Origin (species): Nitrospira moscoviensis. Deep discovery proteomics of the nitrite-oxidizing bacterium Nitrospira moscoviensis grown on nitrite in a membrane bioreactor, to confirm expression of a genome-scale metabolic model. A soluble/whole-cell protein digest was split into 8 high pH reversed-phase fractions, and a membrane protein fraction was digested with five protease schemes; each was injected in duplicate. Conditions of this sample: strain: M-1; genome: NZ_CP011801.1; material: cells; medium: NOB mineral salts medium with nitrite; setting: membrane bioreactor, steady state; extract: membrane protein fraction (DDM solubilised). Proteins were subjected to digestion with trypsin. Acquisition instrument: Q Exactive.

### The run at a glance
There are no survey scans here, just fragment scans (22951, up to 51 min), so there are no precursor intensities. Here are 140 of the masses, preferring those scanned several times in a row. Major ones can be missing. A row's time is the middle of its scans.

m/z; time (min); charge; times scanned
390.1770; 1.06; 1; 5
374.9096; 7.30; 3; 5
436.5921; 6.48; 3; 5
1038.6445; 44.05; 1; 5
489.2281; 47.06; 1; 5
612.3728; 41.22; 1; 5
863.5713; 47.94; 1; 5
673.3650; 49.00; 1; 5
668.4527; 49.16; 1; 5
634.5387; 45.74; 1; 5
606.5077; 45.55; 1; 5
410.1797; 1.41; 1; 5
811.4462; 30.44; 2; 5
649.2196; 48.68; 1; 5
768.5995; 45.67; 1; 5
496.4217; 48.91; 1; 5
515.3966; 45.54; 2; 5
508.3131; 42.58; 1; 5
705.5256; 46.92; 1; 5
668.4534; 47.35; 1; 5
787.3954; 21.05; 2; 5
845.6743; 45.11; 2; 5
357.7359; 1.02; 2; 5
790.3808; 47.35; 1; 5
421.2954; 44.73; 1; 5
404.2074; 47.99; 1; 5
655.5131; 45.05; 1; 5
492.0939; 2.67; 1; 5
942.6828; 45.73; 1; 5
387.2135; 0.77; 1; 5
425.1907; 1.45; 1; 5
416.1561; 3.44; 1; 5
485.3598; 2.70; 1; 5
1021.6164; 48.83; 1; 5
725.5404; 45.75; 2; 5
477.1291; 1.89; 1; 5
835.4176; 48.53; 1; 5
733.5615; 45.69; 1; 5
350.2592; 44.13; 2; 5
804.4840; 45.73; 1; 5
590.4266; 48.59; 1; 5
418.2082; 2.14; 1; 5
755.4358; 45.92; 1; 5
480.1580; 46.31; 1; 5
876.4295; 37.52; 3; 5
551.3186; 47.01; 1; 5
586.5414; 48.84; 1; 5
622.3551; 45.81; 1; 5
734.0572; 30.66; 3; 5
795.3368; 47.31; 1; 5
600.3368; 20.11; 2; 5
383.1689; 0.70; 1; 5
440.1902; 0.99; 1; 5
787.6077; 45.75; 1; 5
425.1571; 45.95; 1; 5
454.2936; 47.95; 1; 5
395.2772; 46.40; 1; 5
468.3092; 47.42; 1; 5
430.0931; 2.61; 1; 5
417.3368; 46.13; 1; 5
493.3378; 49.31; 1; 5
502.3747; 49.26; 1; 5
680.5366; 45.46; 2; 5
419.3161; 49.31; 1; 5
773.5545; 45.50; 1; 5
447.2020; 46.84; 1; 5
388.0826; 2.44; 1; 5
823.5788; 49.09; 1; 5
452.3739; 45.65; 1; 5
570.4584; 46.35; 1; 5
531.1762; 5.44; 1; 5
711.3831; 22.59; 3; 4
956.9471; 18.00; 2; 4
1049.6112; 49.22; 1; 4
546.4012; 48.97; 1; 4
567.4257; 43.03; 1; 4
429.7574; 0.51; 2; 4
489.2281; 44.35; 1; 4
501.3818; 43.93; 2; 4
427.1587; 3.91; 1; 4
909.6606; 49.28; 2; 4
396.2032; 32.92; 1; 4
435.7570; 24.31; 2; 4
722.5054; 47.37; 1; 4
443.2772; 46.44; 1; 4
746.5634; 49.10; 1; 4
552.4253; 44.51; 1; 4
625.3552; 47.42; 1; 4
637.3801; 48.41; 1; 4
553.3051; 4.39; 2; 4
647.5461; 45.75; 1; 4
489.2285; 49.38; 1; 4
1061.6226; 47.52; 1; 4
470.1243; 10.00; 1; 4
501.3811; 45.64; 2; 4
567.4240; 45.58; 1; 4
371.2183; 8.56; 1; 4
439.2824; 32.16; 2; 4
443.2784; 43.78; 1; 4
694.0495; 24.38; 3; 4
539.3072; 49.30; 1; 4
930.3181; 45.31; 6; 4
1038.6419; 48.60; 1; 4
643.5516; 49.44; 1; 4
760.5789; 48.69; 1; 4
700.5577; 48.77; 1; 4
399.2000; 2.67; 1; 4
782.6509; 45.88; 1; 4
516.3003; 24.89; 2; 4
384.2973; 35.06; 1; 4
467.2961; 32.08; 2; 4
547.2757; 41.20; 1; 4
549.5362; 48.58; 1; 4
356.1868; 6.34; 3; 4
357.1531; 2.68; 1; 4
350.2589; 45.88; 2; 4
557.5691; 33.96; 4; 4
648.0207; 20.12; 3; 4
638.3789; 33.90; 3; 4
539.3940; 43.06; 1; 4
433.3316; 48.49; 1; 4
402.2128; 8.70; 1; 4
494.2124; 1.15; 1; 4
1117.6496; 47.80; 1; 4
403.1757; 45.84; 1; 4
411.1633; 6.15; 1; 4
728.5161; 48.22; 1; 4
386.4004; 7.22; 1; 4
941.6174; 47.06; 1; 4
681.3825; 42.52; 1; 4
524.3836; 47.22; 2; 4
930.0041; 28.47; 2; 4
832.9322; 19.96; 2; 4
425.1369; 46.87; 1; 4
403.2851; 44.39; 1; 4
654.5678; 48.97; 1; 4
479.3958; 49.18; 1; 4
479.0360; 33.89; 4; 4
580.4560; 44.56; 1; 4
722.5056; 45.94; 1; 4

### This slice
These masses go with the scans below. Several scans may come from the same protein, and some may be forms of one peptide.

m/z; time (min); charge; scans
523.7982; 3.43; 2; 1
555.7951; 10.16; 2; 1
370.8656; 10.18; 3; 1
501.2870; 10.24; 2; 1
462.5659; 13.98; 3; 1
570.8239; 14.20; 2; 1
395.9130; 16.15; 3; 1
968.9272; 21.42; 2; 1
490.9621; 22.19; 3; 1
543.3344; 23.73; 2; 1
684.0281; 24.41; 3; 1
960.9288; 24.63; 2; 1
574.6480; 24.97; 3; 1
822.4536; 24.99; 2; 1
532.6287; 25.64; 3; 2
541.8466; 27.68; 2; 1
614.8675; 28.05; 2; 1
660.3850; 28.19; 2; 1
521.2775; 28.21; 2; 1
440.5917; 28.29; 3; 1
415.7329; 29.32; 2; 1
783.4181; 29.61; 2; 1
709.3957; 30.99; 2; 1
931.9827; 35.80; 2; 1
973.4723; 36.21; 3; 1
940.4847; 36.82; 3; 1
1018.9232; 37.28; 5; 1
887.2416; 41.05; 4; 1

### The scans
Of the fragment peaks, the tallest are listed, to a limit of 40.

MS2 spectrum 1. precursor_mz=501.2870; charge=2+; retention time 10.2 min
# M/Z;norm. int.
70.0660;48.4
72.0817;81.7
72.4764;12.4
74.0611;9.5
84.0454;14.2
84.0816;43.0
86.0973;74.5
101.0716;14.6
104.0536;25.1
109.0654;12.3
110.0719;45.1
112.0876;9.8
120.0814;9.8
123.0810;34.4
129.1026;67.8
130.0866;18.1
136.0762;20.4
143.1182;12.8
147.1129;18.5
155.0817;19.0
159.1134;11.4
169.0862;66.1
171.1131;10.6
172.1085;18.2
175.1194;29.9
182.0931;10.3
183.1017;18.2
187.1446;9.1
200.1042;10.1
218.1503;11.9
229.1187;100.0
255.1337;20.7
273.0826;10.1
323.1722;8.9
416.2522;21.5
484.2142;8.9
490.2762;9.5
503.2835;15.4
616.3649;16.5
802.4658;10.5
Top hit: QASVLSPTAK [high]
Source protein: Putative Outer membrane chaperone Skp (Modular protein) (NITMOv2_3539, A0A0K2GG71)
Marked peaks: 72.0817 immonium V; 86.0973 immonium L/I; 129.1026 y1-H2O; 70.0660 immonium P; 84.0816 immonium K-NH3; 416.2522 y4; 147.1129 y1; 172.1085 a2; 130.0866 y1-NH3; 616.3649 y6; 503.2835 y5; 101.0716 a1; 84.0454 immonium Q-NH3; 218.1503 y2; 802.4658 y8; 182.0931 b2-H2O; 200.1042 b2; 74.0611 immonium T

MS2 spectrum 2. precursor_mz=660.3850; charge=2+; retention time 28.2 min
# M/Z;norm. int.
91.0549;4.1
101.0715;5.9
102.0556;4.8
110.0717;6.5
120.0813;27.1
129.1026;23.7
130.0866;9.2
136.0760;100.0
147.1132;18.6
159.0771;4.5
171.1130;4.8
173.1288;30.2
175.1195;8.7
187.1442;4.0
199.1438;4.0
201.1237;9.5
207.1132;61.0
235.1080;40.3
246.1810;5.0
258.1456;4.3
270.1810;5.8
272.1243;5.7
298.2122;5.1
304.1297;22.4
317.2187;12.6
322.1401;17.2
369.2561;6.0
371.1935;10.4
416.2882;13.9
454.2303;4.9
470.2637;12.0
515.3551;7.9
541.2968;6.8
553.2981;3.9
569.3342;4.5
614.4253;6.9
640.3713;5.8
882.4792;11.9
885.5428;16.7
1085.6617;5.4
Top hit: YASLGDVVVVAVK [high]
Source protein: Large ribosomal subunit protein uL14 (rplN, A0A0K2G9V3)
Marked peaks: 136.0760 immonium Y; 207.1132 a2; 235.1080 b2; 173.1288 int. SL-CO; 129.1026 y1-H2O; 304.1297 b3-H2O; 147.1132 y1; 322.1401 b3; 885.5428 y9; 416.2882 y4; 317.2187 y3; 371.1935 int. GDVV; 201.1237 int. SL; 130.0866 y1-NH3; 515.3551 y5; 614.4253 y6; 270.1810 int. VVA; 272.1243 int. GDV; 1085.6617 y11; 298.2122 int. VVV; 246.1810 y2; 171.1130 int. LG; 159.0771 int. AS; 258.1456 int. SLG; 199.1438 int. VV

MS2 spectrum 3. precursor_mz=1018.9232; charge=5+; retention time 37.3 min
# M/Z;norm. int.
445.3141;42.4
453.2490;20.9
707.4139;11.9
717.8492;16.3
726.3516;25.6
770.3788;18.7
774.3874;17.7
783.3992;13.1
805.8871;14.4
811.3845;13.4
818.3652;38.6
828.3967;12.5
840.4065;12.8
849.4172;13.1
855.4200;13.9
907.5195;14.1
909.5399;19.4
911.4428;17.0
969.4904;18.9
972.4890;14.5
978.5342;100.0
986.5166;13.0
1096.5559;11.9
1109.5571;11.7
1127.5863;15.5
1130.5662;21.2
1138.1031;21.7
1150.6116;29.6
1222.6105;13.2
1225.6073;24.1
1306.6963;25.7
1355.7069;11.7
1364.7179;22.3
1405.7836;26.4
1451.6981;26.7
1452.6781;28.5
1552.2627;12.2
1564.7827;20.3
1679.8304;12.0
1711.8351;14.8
Top hit: none found

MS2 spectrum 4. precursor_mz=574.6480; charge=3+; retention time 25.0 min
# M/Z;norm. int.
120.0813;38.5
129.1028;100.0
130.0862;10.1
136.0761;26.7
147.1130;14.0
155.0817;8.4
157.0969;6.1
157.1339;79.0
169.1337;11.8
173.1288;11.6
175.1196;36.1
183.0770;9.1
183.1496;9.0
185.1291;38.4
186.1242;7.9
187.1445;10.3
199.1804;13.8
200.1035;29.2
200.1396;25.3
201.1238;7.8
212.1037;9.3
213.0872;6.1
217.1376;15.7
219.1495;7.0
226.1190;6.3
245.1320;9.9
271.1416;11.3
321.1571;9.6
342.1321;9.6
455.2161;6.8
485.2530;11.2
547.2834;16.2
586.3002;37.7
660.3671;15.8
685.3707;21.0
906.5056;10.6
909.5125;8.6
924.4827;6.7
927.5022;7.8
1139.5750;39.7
Top hit: ALAQAKPDELVTFYR [high]
Source protein: Lipoprotein (NITMOv2_2118, A0A0K2GC55)
Marked peaks: 157.1339 a2; 1139.5750 y9; 120.0813 immonium F; 185.1291 b2; 586.3002 y4; 175.1196 y1; 200.1035 int. AQ; 136.0761 immonium Y; 200.1396 int. AK; 685.3707 y5; 173.1288 int. VT-CO; 271.1416 int. AQA; 485.2530 y3; 342.1321 int. PDE; 321.1571 y2-NH3; 201.1238 int. VT; 927.5022 y7; 455.2161 int. PDEL; 924.4827 b9; 213.0872 int. PD

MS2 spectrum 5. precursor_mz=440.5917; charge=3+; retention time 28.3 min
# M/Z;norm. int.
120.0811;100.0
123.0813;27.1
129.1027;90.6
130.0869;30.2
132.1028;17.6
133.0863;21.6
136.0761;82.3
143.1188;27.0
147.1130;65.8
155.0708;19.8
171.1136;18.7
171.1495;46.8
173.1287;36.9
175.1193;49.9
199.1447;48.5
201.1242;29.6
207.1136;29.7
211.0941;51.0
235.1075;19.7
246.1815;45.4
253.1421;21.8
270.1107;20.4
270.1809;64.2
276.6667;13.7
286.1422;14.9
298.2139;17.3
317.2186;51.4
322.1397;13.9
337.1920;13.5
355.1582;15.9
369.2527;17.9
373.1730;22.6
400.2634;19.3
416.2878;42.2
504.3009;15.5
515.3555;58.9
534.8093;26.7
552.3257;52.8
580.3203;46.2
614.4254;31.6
Same neutral mass as scan 2, in a different charge state and at about the same time. Shared peaks include scan 2's b2, b3, y1, y2, y3, y4, y5 and y6.
Top hit: YASLGDVVVVAVK [high]
Source protein: Large ribosomal subunit protein uL14 (rplN, A0A0K2G9V3)
Marked peaks: 129.1027 y1-H2O; 136.0761 immonium Y; 147.1130 y1; 270.1809 int. VVA; 515.3555 y5; 317.2186 y3; 246.1815 y2; 416.2878 y4; 614.4254 y6; 130.0869 y1-NH3; 207.1136 a2; 373.1730 int. SLGD; 235.1075 b2; 369.2527 int. VVVA; 298.2139 int. VVV; 286.1422 int. LGD; 322.1397 b3

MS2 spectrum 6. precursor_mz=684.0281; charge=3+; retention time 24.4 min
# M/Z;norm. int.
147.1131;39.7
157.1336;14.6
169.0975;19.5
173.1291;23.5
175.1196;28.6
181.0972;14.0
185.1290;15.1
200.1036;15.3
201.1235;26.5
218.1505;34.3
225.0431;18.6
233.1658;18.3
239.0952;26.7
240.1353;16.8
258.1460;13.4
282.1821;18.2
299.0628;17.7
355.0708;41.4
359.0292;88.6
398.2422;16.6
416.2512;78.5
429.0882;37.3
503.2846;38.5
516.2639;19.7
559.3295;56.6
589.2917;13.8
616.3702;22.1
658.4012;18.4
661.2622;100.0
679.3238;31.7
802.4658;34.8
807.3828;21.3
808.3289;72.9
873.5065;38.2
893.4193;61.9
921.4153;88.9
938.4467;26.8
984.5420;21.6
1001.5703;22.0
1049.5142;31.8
Against scan 1, the neutral mass is about 1048.50 Da heavier. Shared peaks include scan 1's y1, y2, y4, y5, y6 and y8.
Top hit: RMEEDFIKQASVLSPTAK [high]
Source protein: Putative Outer membrane chaperone Skp (Modular protein) (NITMOv2_3539, A0A0K2GG71)
Marked peaks: 661.2622 b5; 921.4153 b7; 416.2512 y4; 808.3289 b6; 893.4193 a7; 147.1131 y1; 503.2846 y5; 873.5065 y9; 802.4658 y8; 218.1505 y2; 1049.5142 b8; 201.1235 y2-NH3; 616.3702 y6; 1001.5703 y10; 984.5420 y10-NH3; 240.1353 int. ASV-H2O; 398.2422 y4-H2O; 200.1036 int. QA; 589.2917 b9++; 258.1460 int. ASV

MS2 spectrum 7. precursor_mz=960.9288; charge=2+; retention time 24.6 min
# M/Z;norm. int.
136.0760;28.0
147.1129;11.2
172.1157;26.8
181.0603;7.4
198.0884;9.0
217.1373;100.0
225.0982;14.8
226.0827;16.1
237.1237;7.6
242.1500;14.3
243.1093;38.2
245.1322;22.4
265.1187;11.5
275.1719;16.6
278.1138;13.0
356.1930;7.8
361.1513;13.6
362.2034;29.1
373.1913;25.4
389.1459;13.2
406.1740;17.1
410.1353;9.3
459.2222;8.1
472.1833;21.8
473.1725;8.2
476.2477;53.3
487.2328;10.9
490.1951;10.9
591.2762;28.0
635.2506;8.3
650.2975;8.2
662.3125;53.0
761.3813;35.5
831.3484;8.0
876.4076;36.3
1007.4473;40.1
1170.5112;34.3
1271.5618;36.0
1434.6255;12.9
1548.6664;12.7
Top hit: MIQNYTYMDVADNSGAK [high]
Source protein: Large ribosomal subunit protein uL14 (rplN, A0A0K2G9V3)
Marked peaks: 217.1373 a2; 476.2477 y5; 662.3125 y7; 1007.4473 y10; 243.1093 int. QN; 876.4076 y9; 1271.5618 y12; 761.3813 y8; 1170.5112 y11; 362.2034 y4; 136.0760 immonium Y; 591.2762 y6; 373.1913 b3; 245.1322 b2; 406.1740 int. QNY; 275.1719 y3; 242.1500 int. IQ; 278.1138 int. NY; 1434.6255 y13; 1548.6664 y14; 265.1187 int. YT; 147.1129 y1; 487.2328 b4; 650.2975 b5; 459.2222 y5-NH3; 356.1930 int. IQN; 237.1237 int. YT-CO

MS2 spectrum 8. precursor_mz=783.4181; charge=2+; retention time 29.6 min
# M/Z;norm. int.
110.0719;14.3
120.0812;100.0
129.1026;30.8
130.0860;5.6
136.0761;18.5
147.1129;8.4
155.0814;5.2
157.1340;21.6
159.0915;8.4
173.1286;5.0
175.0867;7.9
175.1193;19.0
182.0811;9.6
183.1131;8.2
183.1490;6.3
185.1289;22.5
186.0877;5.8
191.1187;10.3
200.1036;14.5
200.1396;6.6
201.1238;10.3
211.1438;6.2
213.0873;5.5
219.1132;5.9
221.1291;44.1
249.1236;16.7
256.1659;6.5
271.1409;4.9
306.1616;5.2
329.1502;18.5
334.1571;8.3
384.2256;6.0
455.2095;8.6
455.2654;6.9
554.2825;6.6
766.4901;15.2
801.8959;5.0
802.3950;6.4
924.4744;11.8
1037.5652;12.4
Relative to scan 4, this peptide measures about 156.10 Da lighter. The peaks in common include that scan's b2 and b9. Moved by the same mass: scan 4's y3 to 329.1502 (y2 here).
Top hit: ALAQAKPDELVTFY [high]
Source protein: Lipoprotein (NITMOv2_2118, A0A0K2GC55)
Marked peaks: 120.0812 immonium F; 221.1291 int. TF-CO; 185.1289 b2; 157.1340 a2; 329.1502 y2; 136.0761 immonium Y; 249.1236 int. TF; 200.1036 int. AQ; 1037.5652 b10; 924.4744 b9; 201.1238 int. VT; 182.0811 y1; 183.1131 int. VT-H2O; 455.2654 b5; 200.1396 int. AK; 554.2825 int. PDELV; 256.1659 b3; 384.2256 b4; 213.0873 int. PD; 173.1286 int. VT-CO; 271.1409 int. AQA

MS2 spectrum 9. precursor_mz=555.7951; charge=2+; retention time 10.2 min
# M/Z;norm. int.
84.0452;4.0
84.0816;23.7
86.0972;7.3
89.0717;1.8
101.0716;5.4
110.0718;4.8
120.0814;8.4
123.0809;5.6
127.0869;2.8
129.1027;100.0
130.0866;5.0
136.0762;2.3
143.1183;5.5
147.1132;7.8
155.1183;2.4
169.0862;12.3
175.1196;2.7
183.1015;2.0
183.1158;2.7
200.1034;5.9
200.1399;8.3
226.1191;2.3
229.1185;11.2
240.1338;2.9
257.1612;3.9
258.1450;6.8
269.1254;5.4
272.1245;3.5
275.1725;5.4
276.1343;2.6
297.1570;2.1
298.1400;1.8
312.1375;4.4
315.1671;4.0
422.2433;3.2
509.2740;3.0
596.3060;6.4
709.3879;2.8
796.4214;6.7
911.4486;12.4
Top hit: AKDSLSSFQK [high]
Source protein: Putative Outer membrane chaperone Skp (Modular protein) (NITMOv2_3539, A0A0K2GG71)
Marked peaks: 129.1027 y1-H2O; 84.0816 immonium K-NH3; 911.4486 y8; 120.0814 immonium F; 200.1399 b2; 147.1132 y1; 86.0972 immonium L/I; 258.1450 b5++; 796.4214 y7; 596.3060 y5; 275.1725 y2; 101.0716 immonium Q; 130.0866 y1-NH3; 315.1671 b3; 84.0452 immonium Q-NH3; 257.1612 y2-H2O; 422.2433 y3; 509.2740 y4; 709.3879 y6; 183.1158 b2-NH3; 297.1570 b3-H2O; 298.1400 b3-NH3

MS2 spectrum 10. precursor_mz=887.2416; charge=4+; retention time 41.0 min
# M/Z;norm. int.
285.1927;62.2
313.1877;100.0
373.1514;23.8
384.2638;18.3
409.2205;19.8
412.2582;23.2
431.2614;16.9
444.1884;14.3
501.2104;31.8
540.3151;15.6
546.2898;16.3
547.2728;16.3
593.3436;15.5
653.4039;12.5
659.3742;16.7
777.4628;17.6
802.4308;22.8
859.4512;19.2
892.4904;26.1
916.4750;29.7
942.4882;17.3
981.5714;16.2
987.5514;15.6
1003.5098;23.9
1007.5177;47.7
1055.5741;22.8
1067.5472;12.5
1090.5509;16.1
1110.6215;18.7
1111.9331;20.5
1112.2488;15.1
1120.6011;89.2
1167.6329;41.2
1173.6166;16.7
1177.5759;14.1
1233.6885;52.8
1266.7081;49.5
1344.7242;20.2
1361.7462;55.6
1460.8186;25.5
Top hit: LVTELDDRLPPIAGDEDRLVQVLTNLLDNAVK as its M+1 isotope [fairly high]
Source protein: histidine kinase (NITMOv2_0714, A0A0K2G890)
Marked peaks: 1003.5098 b18++; 1055.5741 b9; 942.4882 b8; 431.2614 y4; 1173.6166 b21++; 659.3742 y6; 546.2898 y5; 987.5514 y9

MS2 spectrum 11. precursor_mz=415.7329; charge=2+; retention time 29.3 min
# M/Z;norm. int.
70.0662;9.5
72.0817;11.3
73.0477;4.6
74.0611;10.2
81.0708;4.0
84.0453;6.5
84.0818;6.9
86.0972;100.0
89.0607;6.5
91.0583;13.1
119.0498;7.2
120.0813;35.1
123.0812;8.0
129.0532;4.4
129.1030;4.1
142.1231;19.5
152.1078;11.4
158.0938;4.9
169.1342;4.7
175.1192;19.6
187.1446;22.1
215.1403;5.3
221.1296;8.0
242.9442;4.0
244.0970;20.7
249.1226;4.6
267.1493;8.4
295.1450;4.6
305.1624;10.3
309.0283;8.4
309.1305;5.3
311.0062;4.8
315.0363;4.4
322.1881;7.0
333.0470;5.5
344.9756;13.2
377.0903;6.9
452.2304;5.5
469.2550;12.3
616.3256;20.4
Top hit: no reliable match

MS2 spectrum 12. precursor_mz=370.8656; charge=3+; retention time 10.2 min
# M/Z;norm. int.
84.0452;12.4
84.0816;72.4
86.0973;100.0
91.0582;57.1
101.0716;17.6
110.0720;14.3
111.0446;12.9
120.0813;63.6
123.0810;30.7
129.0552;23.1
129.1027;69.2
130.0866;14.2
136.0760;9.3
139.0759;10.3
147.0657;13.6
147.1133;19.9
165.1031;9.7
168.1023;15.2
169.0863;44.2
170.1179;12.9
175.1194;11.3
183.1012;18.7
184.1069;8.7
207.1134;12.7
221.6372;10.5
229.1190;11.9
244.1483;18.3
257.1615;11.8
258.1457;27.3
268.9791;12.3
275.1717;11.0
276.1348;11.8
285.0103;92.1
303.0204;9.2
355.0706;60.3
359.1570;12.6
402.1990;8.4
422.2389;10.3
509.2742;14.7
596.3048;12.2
Same neutral mass as scan 9, in a different charge state and at about the same time. Recurring here: scan 9's b5++, y1, y2, y3, y4 and y5.
Top hit: AKDSLSSFQK [high]
Source protein: Putative Outer membrane chaperone Skp (Modular protein) (NITMOv2_3539, A0A0K2GG71)
Marked peaks: 86.0973 immonium L/I; 84.0816 immonium K-NH3; 129.1027 y1-H2O; 120.0813 immonium F; 258.1457 b5++; 147.1133 y1; 101.0716 immonium Q; 509.2742 y4; 130.0866 y1-NH3; 84.0452 immonium Q-NH3; 596.3048 y5; 257.1615 y2-H2O; 275.1717 y2; 422.2389 y3; 402.1990 b4

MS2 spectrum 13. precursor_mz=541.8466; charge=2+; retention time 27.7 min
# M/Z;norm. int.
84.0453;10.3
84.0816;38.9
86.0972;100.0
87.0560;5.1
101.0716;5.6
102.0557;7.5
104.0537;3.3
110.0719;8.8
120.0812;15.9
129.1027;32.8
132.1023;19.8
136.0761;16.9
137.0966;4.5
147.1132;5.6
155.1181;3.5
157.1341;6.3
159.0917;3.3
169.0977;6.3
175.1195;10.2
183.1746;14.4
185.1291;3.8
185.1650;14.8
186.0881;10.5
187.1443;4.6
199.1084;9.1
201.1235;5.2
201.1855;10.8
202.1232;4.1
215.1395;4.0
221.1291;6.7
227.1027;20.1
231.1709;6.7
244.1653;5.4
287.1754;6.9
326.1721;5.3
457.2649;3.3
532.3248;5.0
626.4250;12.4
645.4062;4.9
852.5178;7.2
Top hit: KIISLAPEVL [low]
Source protein: Large ribosomal subunit protein uL14 (rplN, A0A0K2G9V3), if the peptide is right
Marked peaks: 86.0972 immonium L/I; 84.0816 immonium K-NH3; 132.1023 y1; 626.4250 b6; 84.0453 immonium E-H2O; 102.0557 immonium E; 852.5178 b8; 231.1709 y2; 326.1721 int. PEV; 457.2649 y4

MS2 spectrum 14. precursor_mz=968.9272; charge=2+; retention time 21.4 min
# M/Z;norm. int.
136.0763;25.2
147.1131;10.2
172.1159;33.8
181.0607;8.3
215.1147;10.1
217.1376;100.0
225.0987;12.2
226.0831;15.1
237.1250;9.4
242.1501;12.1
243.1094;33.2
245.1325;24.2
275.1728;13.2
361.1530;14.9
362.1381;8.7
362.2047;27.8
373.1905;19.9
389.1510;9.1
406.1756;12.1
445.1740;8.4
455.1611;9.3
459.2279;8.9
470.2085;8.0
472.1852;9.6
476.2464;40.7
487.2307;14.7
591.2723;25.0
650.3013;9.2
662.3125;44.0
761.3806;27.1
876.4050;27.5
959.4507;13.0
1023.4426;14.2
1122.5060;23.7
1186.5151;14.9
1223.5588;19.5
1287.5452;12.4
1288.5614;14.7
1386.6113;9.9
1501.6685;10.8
Against scan 7, the neutral mass is about 16.00 Da heavier. The peaks in common include that scan's y1, y3, y4, y5, y6, y7, y8 and y9. Shifted by that mass: that scan's y10 to 1023.4426, y11 to 1186.5151, y12 to 1287.5452.
Top hit: MIQNYTYM(ox)DVADNSGAK [high]
Source protein: Large ribosomal subunit protein uL14 (rplN, A0A0K2G9V3)
Marked peaks: 217.1376 a2; 662.3125 y7; 476.2464 y5; 243.1094 int. QN; 362.2047 y4; 876.4050 y9; 761.3806 y8; 136.0763 immonium Y; 591.2723 y6; 245.1325 b2; 1122.5060 y11-CH4SO; 373.1905 b3; 1223.5588 y12-CH4SO; 1186.5151 y11; 487.2307 b4; 1023.4426 y10; 275.1728 y3; 959.4507 y10-CH4SO; 1287.5452 y12; 406.1756 int. QNY; 242.1501 int. IQ; 147.1131 y1; 215.1147 int. QN-CO; 1386.6113 y13-CH4SO; 650.3013 b5; 362.1381 int. M(ox)DV; 470.2085 b4-NH3

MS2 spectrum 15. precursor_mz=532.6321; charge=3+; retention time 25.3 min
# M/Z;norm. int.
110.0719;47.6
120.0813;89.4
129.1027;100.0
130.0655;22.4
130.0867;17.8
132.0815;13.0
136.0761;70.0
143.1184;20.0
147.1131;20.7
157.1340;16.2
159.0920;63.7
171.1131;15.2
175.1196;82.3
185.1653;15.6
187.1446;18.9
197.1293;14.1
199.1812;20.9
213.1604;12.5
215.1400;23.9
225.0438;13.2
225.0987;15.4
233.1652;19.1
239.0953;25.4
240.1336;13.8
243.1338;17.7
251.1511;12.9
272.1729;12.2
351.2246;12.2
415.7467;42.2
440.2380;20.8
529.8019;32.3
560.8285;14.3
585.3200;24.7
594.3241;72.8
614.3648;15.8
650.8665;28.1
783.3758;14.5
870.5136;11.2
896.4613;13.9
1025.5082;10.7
Top hit: (pyro)-QALIELDEKELRR [high]
Source protein: Putative Outer membrane chaperone Skp (Modular protein) (NITMOv2_3539, A0A0K2GG71)
Marked peaks: 175.1196 y1; 594.3241 y9++; 415.7467 y6++; 529.8019 y8++; 650.8665 y10++; 585.3200 y9-H2O++; 351.2246 y5++

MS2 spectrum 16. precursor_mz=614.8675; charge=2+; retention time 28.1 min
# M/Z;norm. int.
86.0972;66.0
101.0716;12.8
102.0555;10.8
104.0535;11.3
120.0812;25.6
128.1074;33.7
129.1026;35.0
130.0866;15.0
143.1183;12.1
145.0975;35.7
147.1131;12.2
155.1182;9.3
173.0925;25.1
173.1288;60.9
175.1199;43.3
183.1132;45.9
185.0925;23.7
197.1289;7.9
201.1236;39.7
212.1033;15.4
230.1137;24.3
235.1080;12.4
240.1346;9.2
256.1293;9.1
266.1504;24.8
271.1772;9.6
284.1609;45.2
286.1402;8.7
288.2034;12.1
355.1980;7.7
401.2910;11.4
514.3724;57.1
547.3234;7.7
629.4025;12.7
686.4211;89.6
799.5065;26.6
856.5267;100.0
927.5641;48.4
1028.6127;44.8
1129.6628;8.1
Top hit: VTTAGLGDIILR [high]
Source protein: Uncharacterized protein (NITMOv2_1019, A0A0K2G909)
Marked peaks: 856.5267 y8; 686.4211 y6; 86.0972 immonium L/I; 173.1288 a2; 514.3724 y4; 927.5641 y9; 183.1132 b2-H2O; 284.1609 b3-H2O; 1028.6127 y10; 175.1199 y1; 201.1236 b2; 145.0975 int. TA-CO; 799.5065 y7; 173.0925 int. TA; 230.1137 int. TAG; 212.1033 int. TAG-H2O; 629.4025 y5; 288.2034 y2; 401.2910 y3; 271.1772 y2-NH3; 286.1402 int. LGD; 1129.6628 y11; 355.1980 b4-H2O

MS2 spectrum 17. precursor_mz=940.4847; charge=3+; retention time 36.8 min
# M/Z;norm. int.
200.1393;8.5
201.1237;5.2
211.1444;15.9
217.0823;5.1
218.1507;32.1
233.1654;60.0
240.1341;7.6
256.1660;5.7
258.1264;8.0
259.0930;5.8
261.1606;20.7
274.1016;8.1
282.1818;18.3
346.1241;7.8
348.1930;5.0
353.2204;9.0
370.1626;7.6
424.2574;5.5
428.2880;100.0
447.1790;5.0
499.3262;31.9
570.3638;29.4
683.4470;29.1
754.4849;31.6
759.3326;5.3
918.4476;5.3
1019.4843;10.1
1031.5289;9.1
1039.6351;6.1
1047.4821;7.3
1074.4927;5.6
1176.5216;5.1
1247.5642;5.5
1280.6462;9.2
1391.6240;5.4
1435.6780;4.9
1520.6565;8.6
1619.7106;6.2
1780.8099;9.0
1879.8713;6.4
Top hit: LFSGEAEERPAFTSEEVWALAAPIAK [fairly high]
Source protein: Lipoprotein (NITMOv2_2118, A0A0K2GC55)
Marked peaks: 428.2880 y4; 233.1654 a2; 218.1507 y2; 499.3262 y5; 754.4849 y8; 570.3638 y6; 683.4470 y7; 261.1606 b2; 282.1818 int. API; 211.1444 int. PI; 1019.4843 b9; 353.2204 int. LAAP; 1780.8099 b16; 200.1393 y2-H2O; 258.1264 int. WA; 346.1241 int. SEE; 240.1341 int. AAP; 1879.8713 b17; 1039.6351 y10; 259.0930 int. EE; 256.1660 int. ALA; 201.1237 y2-NH3; 217.0823 int. SE; 348.1930 b3; 1435.6780 b13

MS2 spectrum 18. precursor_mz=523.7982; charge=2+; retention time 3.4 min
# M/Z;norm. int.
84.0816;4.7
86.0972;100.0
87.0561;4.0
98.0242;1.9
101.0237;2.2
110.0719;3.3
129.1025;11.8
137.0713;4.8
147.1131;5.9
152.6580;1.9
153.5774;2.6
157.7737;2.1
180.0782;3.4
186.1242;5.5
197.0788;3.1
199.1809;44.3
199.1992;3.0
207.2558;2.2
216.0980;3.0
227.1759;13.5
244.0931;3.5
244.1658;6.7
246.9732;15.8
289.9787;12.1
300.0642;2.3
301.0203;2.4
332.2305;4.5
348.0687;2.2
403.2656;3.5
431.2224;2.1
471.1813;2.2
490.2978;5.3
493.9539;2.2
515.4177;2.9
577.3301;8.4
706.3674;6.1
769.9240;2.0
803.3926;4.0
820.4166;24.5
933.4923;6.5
Top hit: ILNESSAGKK [high]
Source protein: Putative Outer membrane chaperone Skp (Modular protein) (NITMOv2_3539, A0A0K2GG71)
Marked peaks: 86.0972 immonium L/I; 199.1809 a2; 820.4166 y8; 227.1759 b2; 129.1025 y1-H2O; 577.3301 y6; 933.4923 y9; 706.3674 y7; 147.1131 y1; 186.1242 int. GK; 490.2978 y5; 84.0816 immonium K-NH3; 332.2305 y3; 87.0561 immonium N; 803.3926 y8-NH3; 403.2656 y4; 244.0931 int. NE; 216.0980 int. SAG

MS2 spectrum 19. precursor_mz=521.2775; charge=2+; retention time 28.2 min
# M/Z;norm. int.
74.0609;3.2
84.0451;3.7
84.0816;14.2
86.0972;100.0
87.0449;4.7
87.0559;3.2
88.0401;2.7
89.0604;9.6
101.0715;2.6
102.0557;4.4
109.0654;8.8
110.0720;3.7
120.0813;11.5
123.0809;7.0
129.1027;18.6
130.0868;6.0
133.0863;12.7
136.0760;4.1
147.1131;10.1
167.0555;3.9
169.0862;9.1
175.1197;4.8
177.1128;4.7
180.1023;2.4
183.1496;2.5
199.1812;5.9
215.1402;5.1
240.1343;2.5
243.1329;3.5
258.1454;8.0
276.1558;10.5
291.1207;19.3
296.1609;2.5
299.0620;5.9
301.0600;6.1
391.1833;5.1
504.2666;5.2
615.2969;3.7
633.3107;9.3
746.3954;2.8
Top hit: (pyro)-QALIELDEK [high]
Source protein: Putative Outer membrane chaperone Skp (Modular protein) (NITMOv2_3539, A0A0K2GG71)
Marked peaks: 86.0972 immonium L/I; 129.1027 y1-H2O; 84.0816 immonium K-NH3; 276.1558 y2; 147.1131 y1; 633.3107 y5; 258.1454 y2-H2O; 130.0868 y1-NH3; 504.2666 y4; 215.1402 int. IE-CO; 391.1833 y3; 102.0557 immonium E; 84.0451 a1; 615.2969 y5-H2O; 243.1329 int. IE; 746.3954 y6; 88.0401 immonium D; 101.0715 immonium Q; 296.1609 b3

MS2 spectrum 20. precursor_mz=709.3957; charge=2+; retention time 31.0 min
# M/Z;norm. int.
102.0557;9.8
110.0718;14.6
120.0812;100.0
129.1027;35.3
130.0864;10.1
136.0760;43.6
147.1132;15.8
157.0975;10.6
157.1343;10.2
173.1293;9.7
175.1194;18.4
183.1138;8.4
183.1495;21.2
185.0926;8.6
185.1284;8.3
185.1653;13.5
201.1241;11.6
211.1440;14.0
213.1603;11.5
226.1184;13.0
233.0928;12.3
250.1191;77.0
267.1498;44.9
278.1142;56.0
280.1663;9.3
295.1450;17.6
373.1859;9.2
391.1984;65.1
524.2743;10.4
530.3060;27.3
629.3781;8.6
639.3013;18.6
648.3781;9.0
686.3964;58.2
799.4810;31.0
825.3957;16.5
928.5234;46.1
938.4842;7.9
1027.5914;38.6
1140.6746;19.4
Top hit: no confident match

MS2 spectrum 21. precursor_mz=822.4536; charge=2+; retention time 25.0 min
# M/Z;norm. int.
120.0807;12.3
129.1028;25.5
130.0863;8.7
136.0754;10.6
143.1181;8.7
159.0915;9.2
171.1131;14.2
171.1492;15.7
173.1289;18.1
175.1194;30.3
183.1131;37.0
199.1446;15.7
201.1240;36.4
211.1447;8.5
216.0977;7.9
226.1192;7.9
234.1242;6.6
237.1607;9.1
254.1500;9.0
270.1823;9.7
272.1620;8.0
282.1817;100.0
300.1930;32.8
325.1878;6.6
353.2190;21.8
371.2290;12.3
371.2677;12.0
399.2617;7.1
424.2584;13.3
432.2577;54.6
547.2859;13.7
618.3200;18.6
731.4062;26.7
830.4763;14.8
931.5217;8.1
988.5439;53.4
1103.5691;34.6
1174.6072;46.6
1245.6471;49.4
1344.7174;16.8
Top hit: VTVVAADGTVLADSAVR [high]
Source protein: histidine kinase (NITMOv2_0714, A0A0K2G890)
Marked peaks: 282.1817 b3-H2O; 432.2577 y4; 988.5439 y10; 1245.6471 y13; 1174.6072 y12; 183.1131 b2-H2O; 201.1240 b2; 1103.5691 y11; 300.1930 b3; 175.1194 y1; 731.4062 y7; 618.3200 y6; 173.1289 a2; 1344.7174 y14; 199.1446 int. VV; 171.1492 int. VV-CO; 830.4763 y8; 171.1131 int. VA; 547.2859 y5; 371.2290 int. TVVA; 371.2677 a4; 270.1823 int. VVA; 143.1181 int. VA-CO; 931.5217 y9; 399.2617 b4

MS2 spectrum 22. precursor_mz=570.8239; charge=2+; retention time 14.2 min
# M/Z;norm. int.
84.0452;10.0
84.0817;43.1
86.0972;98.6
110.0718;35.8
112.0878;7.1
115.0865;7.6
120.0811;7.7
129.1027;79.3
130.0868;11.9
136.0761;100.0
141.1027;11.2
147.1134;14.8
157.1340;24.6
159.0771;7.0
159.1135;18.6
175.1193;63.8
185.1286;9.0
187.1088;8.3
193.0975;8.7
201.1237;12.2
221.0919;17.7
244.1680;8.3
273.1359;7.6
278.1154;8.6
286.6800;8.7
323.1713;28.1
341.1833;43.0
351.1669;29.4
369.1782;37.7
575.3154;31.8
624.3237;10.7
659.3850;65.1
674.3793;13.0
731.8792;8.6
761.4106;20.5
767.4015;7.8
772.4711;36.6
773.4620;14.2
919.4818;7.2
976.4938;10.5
Top hit: (pyro)-QASVLSPTAKR [high]
Source protein: Putative Outer membrane chaperone Skp (Modular protein) (NITMOv2_3539, A0A0K2GG71)
Marked peaks: 86.0972 immonium L/I; 659.3850 y6; 175.1193 y1; 84.0817 immonium K-NH3; 341.1833 a4; 369.1782 b4; 772.4711 y7; 351.1669 b4-H2O; 84.0452 a1; 286.6800 y5++; 767.4015 b8; 112.0878 immonium R-NH3

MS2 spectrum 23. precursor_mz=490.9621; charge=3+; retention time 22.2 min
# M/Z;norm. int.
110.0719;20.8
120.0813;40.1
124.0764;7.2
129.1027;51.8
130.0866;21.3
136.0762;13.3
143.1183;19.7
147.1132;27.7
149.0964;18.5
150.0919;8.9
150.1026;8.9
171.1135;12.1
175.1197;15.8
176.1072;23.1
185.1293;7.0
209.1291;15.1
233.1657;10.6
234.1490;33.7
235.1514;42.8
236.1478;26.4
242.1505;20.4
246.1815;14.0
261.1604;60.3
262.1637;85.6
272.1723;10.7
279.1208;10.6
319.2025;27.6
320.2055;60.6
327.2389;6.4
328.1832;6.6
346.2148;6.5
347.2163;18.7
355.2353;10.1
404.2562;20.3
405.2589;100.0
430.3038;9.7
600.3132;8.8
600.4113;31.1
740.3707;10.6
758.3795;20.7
Top hit: SRELGGTGLGLAIVK [fairly high]
Source protein: histidine kinase (NITMOv2_0714, A0A0K2G890)
Marked peaks: 129.1027 y1-H2O; 600.4113 y6; 147.1132 y1; 130.0866 y1-NH3; 758.3795 b8; 246.1815 y2; 740.3707 b8-H2O; 430.3038 y4; 600.3132 b6

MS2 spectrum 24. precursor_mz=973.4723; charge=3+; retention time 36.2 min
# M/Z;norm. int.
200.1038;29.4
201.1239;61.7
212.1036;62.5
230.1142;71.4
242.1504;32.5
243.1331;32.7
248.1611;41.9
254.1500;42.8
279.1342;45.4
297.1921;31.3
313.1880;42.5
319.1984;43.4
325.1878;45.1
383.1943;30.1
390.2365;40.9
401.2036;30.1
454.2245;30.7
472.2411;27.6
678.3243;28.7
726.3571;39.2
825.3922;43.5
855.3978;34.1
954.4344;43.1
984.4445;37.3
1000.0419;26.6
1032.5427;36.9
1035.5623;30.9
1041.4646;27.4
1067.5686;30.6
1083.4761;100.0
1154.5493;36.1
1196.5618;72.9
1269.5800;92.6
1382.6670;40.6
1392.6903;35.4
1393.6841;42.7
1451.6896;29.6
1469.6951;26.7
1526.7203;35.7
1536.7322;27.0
Top hit: GGPTLYHEEGLDISGPVIEEFNREYP [high]
Source protein: Putative Outer membrane chaperone Skp (Modular protein) (NITMOv2_3539, A0A0K2GG71)
Marked peaks: 1083.4761 y8; 1269.5800 b12; 1196.5618 y9; 212.1036 b3; 201.1239 int. IS; 279.1342 y2; 825.3922 y6; 954.4344 y7; 254.1500 int. GPV; 1393.6841 y24-H2O++; 1382.6670 b13; 726.3571 b7; 984.4445 b9; 1154.5493 b11; 1526.7203 b15; 1392.6903 y11; 855.3978 b8; 243.1331 int. IE; 1451.6896 b14-H2O; 678.3243 y5; 1041.4646 b10; 1536.7322 y13; 1469.6951 b14
Likely co-fragmented peptide: AASLEAQLAGLQGISGEKETLAM(ox)ELAATK, 3+, precursor 973.18. Ions: 230.1142 b3; 248.1611 y2; 319.1984 y3; 390.2365 y4; 472.2411 b5

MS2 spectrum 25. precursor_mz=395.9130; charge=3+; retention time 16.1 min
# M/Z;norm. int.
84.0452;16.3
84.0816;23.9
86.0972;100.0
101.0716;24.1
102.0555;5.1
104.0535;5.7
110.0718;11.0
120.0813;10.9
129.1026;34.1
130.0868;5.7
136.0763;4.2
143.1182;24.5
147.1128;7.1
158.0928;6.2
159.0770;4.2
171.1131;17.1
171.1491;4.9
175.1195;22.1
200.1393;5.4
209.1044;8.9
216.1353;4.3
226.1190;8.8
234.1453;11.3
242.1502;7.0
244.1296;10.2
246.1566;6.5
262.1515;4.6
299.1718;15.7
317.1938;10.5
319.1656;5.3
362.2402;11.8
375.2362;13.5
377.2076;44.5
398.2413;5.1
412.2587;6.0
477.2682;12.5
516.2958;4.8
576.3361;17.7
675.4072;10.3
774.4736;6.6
Top hit: LGLQVVVDKSK [high]
Source protein: Putative Outer membrane chaperone Skp (Modular protein) (NITMOv2_3539, A0A0K2GG71)
Marked peaks: 86.0972 immonium L/I; 129.1026 y1-H2O; 143.1182 a2; 101.0716 immonium Q; 84.0816 immonium K-NH3; 576.3361 y5; 171.1131 b2; 84.0452 immonium Q-NH3; 299.1718 int. GLQ; 477.2682 y4; 362.2402 y3; 234.1453 y2; 675.4072 y6; 244.1296 int. DK; 147.1128 y1; 242.1502 int. LQ; 774.4736 y7; 412.2587 b4; 130.0868 y1-NH3; 398.2413 int. GLQV; 216.1353 y2-H2O

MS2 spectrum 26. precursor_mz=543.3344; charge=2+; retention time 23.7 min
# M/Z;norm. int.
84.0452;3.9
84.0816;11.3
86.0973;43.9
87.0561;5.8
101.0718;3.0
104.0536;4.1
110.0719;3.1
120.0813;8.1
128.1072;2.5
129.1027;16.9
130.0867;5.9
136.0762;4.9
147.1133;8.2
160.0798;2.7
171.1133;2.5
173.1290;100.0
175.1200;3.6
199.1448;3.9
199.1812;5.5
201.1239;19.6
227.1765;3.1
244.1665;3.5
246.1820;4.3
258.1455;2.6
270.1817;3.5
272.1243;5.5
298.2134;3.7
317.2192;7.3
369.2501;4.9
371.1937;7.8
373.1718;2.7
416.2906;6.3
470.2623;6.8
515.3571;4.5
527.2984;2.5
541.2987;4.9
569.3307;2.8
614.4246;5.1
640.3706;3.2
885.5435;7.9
Compared with scan 5, the neutral mass is about 234.10 Da lighter. Shared peaks include scan 5's y1, y2, y3, y4, y5 and y6.
Top hit: SLGDVVVVAVK [high]
Source protein: Large ribosomal subunit protein uL14 (rplN, A0A0K2G9V3)
Marked peaks: 173.1290 a2; 86.0973 immonium L/I; 201.1239 b2; 129.1027 y1-H2O; 84.0816 immonium K-NH3; 147.1133 y1; 885.5435 y9; 371.1937 int. GDVV; 317.2192 y3; 416.2906 y4; 130.0867 y1-NH3; 272.1243 int. GDV; 614.4246 y6; 369.2501 int. VVVA; 515.3571 y5; 246.1820 y2; 199.1448 int. VV; 298.2134 int. VVV; 270.1817 int. VVA; 373.1718 b4; 258.1455 b3; 171.1133 int. LG

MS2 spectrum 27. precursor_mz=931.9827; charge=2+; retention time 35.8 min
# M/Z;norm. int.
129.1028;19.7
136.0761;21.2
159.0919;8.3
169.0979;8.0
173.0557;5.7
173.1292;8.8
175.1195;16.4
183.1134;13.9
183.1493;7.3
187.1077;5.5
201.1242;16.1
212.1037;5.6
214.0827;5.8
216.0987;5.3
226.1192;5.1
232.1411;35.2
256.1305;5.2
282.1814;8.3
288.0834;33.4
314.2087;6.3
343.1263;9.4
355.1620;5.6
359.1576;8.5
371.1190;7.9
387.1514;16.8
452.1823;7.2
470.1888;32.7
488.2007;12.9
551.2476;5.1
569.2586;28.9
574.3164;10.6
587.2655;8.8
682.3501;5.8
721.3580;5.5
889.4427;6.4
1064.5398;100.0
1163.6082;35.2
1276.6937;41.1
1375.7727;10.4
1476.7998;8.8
Top hit: DGDVTVIVPFVTATTDGR [high]
Source protein: Uncharacterized protein (NITMOv2_1019, A0A0K2G909)
Marked peaks: 1064.5398 y10; 1276.6937 y12; 232.1411 y2; 1163.6082 y11; 288.0834 b3; 470.1888 b5-H2O; 569.2586 b6-H2O; 387.1514 b4; 175.1195 y1; 201.1242 int. VT; 183.1134 int. VT-H2O; 488.2007 b5; 1375.7727 y13; 1476.7998 y14; 173.1292 int. VT-CO; 587.2655 b6; 359.1576 a4; 314.2087 int. TVI; 173.0557 b2

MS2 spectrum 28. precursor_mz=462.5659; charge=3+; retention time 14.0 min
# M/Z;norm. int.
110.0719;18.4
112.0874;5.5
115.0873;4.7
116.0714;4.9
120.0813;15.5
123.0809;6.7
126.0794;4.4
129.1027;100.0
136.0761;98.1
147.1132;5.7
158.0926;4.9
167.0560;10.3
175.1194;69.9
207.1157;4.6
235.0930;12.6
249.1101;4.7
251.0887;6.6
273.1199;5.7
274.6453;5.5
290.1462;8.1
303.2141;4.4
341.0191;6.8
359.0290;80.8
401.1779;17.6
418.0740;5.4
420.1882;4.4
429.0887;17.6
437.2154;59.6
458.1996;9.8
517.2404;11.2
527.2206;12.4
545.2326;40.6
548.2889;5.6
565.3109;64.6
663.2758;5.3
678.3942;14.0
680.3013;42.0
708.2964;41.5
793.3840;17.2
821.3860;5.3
Top hit: REDGSYIKFDR [high]
Source protein: Large ribosomal subunit protein uL14 (rplN, A0A0K2G9V3)
Marked peaks: 136.0761 immonium Y; 175.1194 y1; 565.3109 y4; 437.2154 y3; 680.3013 a6; 708.2964 b6; 545.2326 b5; 401.1779 b3; 793.3840 a7; 120.0813 immonium F; 678.3942 y5; 527.2206 b5-H2O; 517.2404 a5; 458.1996 b4; 290.1462 y2; 273.1199 b5++; 548.2889 y4-NH3; 112.0874 immonium R-NH3; 274.6453 y4-NH3++; 821.3860 b7; 158.0926 y1-NH3; 420.1882 y3-NH3

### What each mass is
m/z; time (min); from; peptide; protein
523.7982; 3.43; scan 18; ILNESSAGKK; Putative Outer membrane chaperone Skp (Modular protein) (A0A0K2GG71)
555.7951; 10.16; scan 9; AKDSLSSFQK; Putative Outer membrane chaperone Skp (Modular protein) (A0A0K2GG71)
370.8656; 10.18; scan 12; AKDSLSSFQK; Putative Outer membrane chaperone Skp (Modular protein) (A0A0K2GG71)
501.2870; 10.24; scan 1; QASVLSPTAK; Putative Outer membrane chaperone Skp (Modular protein) (A0A0K2GG71)
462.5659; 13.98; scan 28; REDGSYIKFDR; rplN
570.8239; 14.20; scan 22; (pyro)-QASVLSPTAKR; Putative Outer membrane chaperone Skp (Modular protein) (A0A0K2GG71)
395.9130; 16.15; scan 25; LGLQVVVDKSK; Putative Outer membrane chaperone Skp (Modular protein) (A0A0K2GG71)
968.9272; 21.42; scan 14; MIQNYTYM(ox)DVADNSGAK; rplN
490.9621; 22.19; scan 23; SRELGGTGLGLAIVK; histidine kinase (A0A0K2G890)
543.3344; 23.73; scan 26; SLGDVVVVAVK; rplN
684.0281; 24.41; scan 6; RMEEDFIKQASVLSPTAK; Putative Outer membrane chaperone Skp (Modular protein) (A0A0K2GG71)
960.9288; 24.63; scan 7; MIQNYTYMDVADNSGAK; rplN
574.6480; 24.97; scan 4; ALAQAKPDELVTFYR; Lipoprotein (A0A0K2GC55)
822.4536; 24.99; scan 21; VTVVAADGTVLADSAVR; histidine kinase (A0A0K2G890)
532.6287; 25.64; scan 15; (pyro)-QALIELDEKELRR; Putative Outer membrane chaperone Skp (Modular protein) (A0A0K2GG71)
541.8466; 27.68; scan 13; KIISLAPEVL (uncertain); rplN, if the peptide is right
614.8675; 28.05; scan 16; VTTAGLGDIILR; Uncharacterized protein (A0A0K2G909)
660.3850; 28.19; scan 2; YASLGDVVVVAVK; rplN
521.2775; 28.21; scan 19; (pyro)-QALIELDEK; Putative Outer membrane chaperone Skp (Modular protein) (A0A0K2GG71)
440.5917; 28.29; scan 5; YASLGDVVVVAVK; rplN
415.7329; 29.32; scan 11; unknown; -
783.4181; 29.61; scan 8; ALAQAKPDELVTFY; Lipoprotein (A0A0K2GC55)
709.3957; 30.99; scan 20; unknown; -
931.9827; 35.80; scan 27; DGDVTVIVPFVTATTDGR; Uncharacterized protein (A0A0K2G909)
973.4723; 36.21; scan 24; GGPTLYHEEGLDISGPVIEEFNREYP; Putative Outer membrane chaperone Skp (Modular protein) (A0A0K2GG71)
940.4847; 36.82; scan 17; LFSGEAEERPAFTSEEVWALAAPIAK; Lipoprotein (A0A0K2GC55)
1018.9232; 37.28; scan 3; unknown; -
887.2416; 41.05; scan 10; LVTELDDRLPPIAGDEDRLVQVLTNLLDNAVK as its M+1 isotope; histidine kinase (A0A0K2G890)

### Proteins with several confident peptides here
- Scans 1, 6, 9, 12, 15, 18, 19, 22, 24 and 25: 9 peptides of Putative Outer membrane chaperone Skp (Modular protein) (NITMOv2_3539, A0A0K2GG71). These scans cover residues 99-118, 121-151 and 201-237 of its 237 residues.
- Scans 2, 5, 7, 14, 26 and 28: 4 peptides of Large ribosomal subunit protein uL14 (rplN, A0A0K2G9V3). These scans cover residues 1-17, 32-44 and 71-81 of its 122 residues. Scan 13 may belong here too.
- Scans 4, 8 and 17: 3 peptides of Lipoprotein (NITMOv2_2118, A0A0K2GC55). These scans cover residues 83-123 of its 228 residues.
- Scans 10, 21 and 23: 3 peptides of histidine kinase (NITMOv2_0714, A0A0K2G890). These scans cover residues 85-101, 470-501 and 560-574 of its 618 residues.
- Scans 16 and 27: 2 peptides of Uncharacterized protein (NITMOv2_1019, A0A0K2G909). These scans cover residues 61-78 and 136-147 of its 298 residues.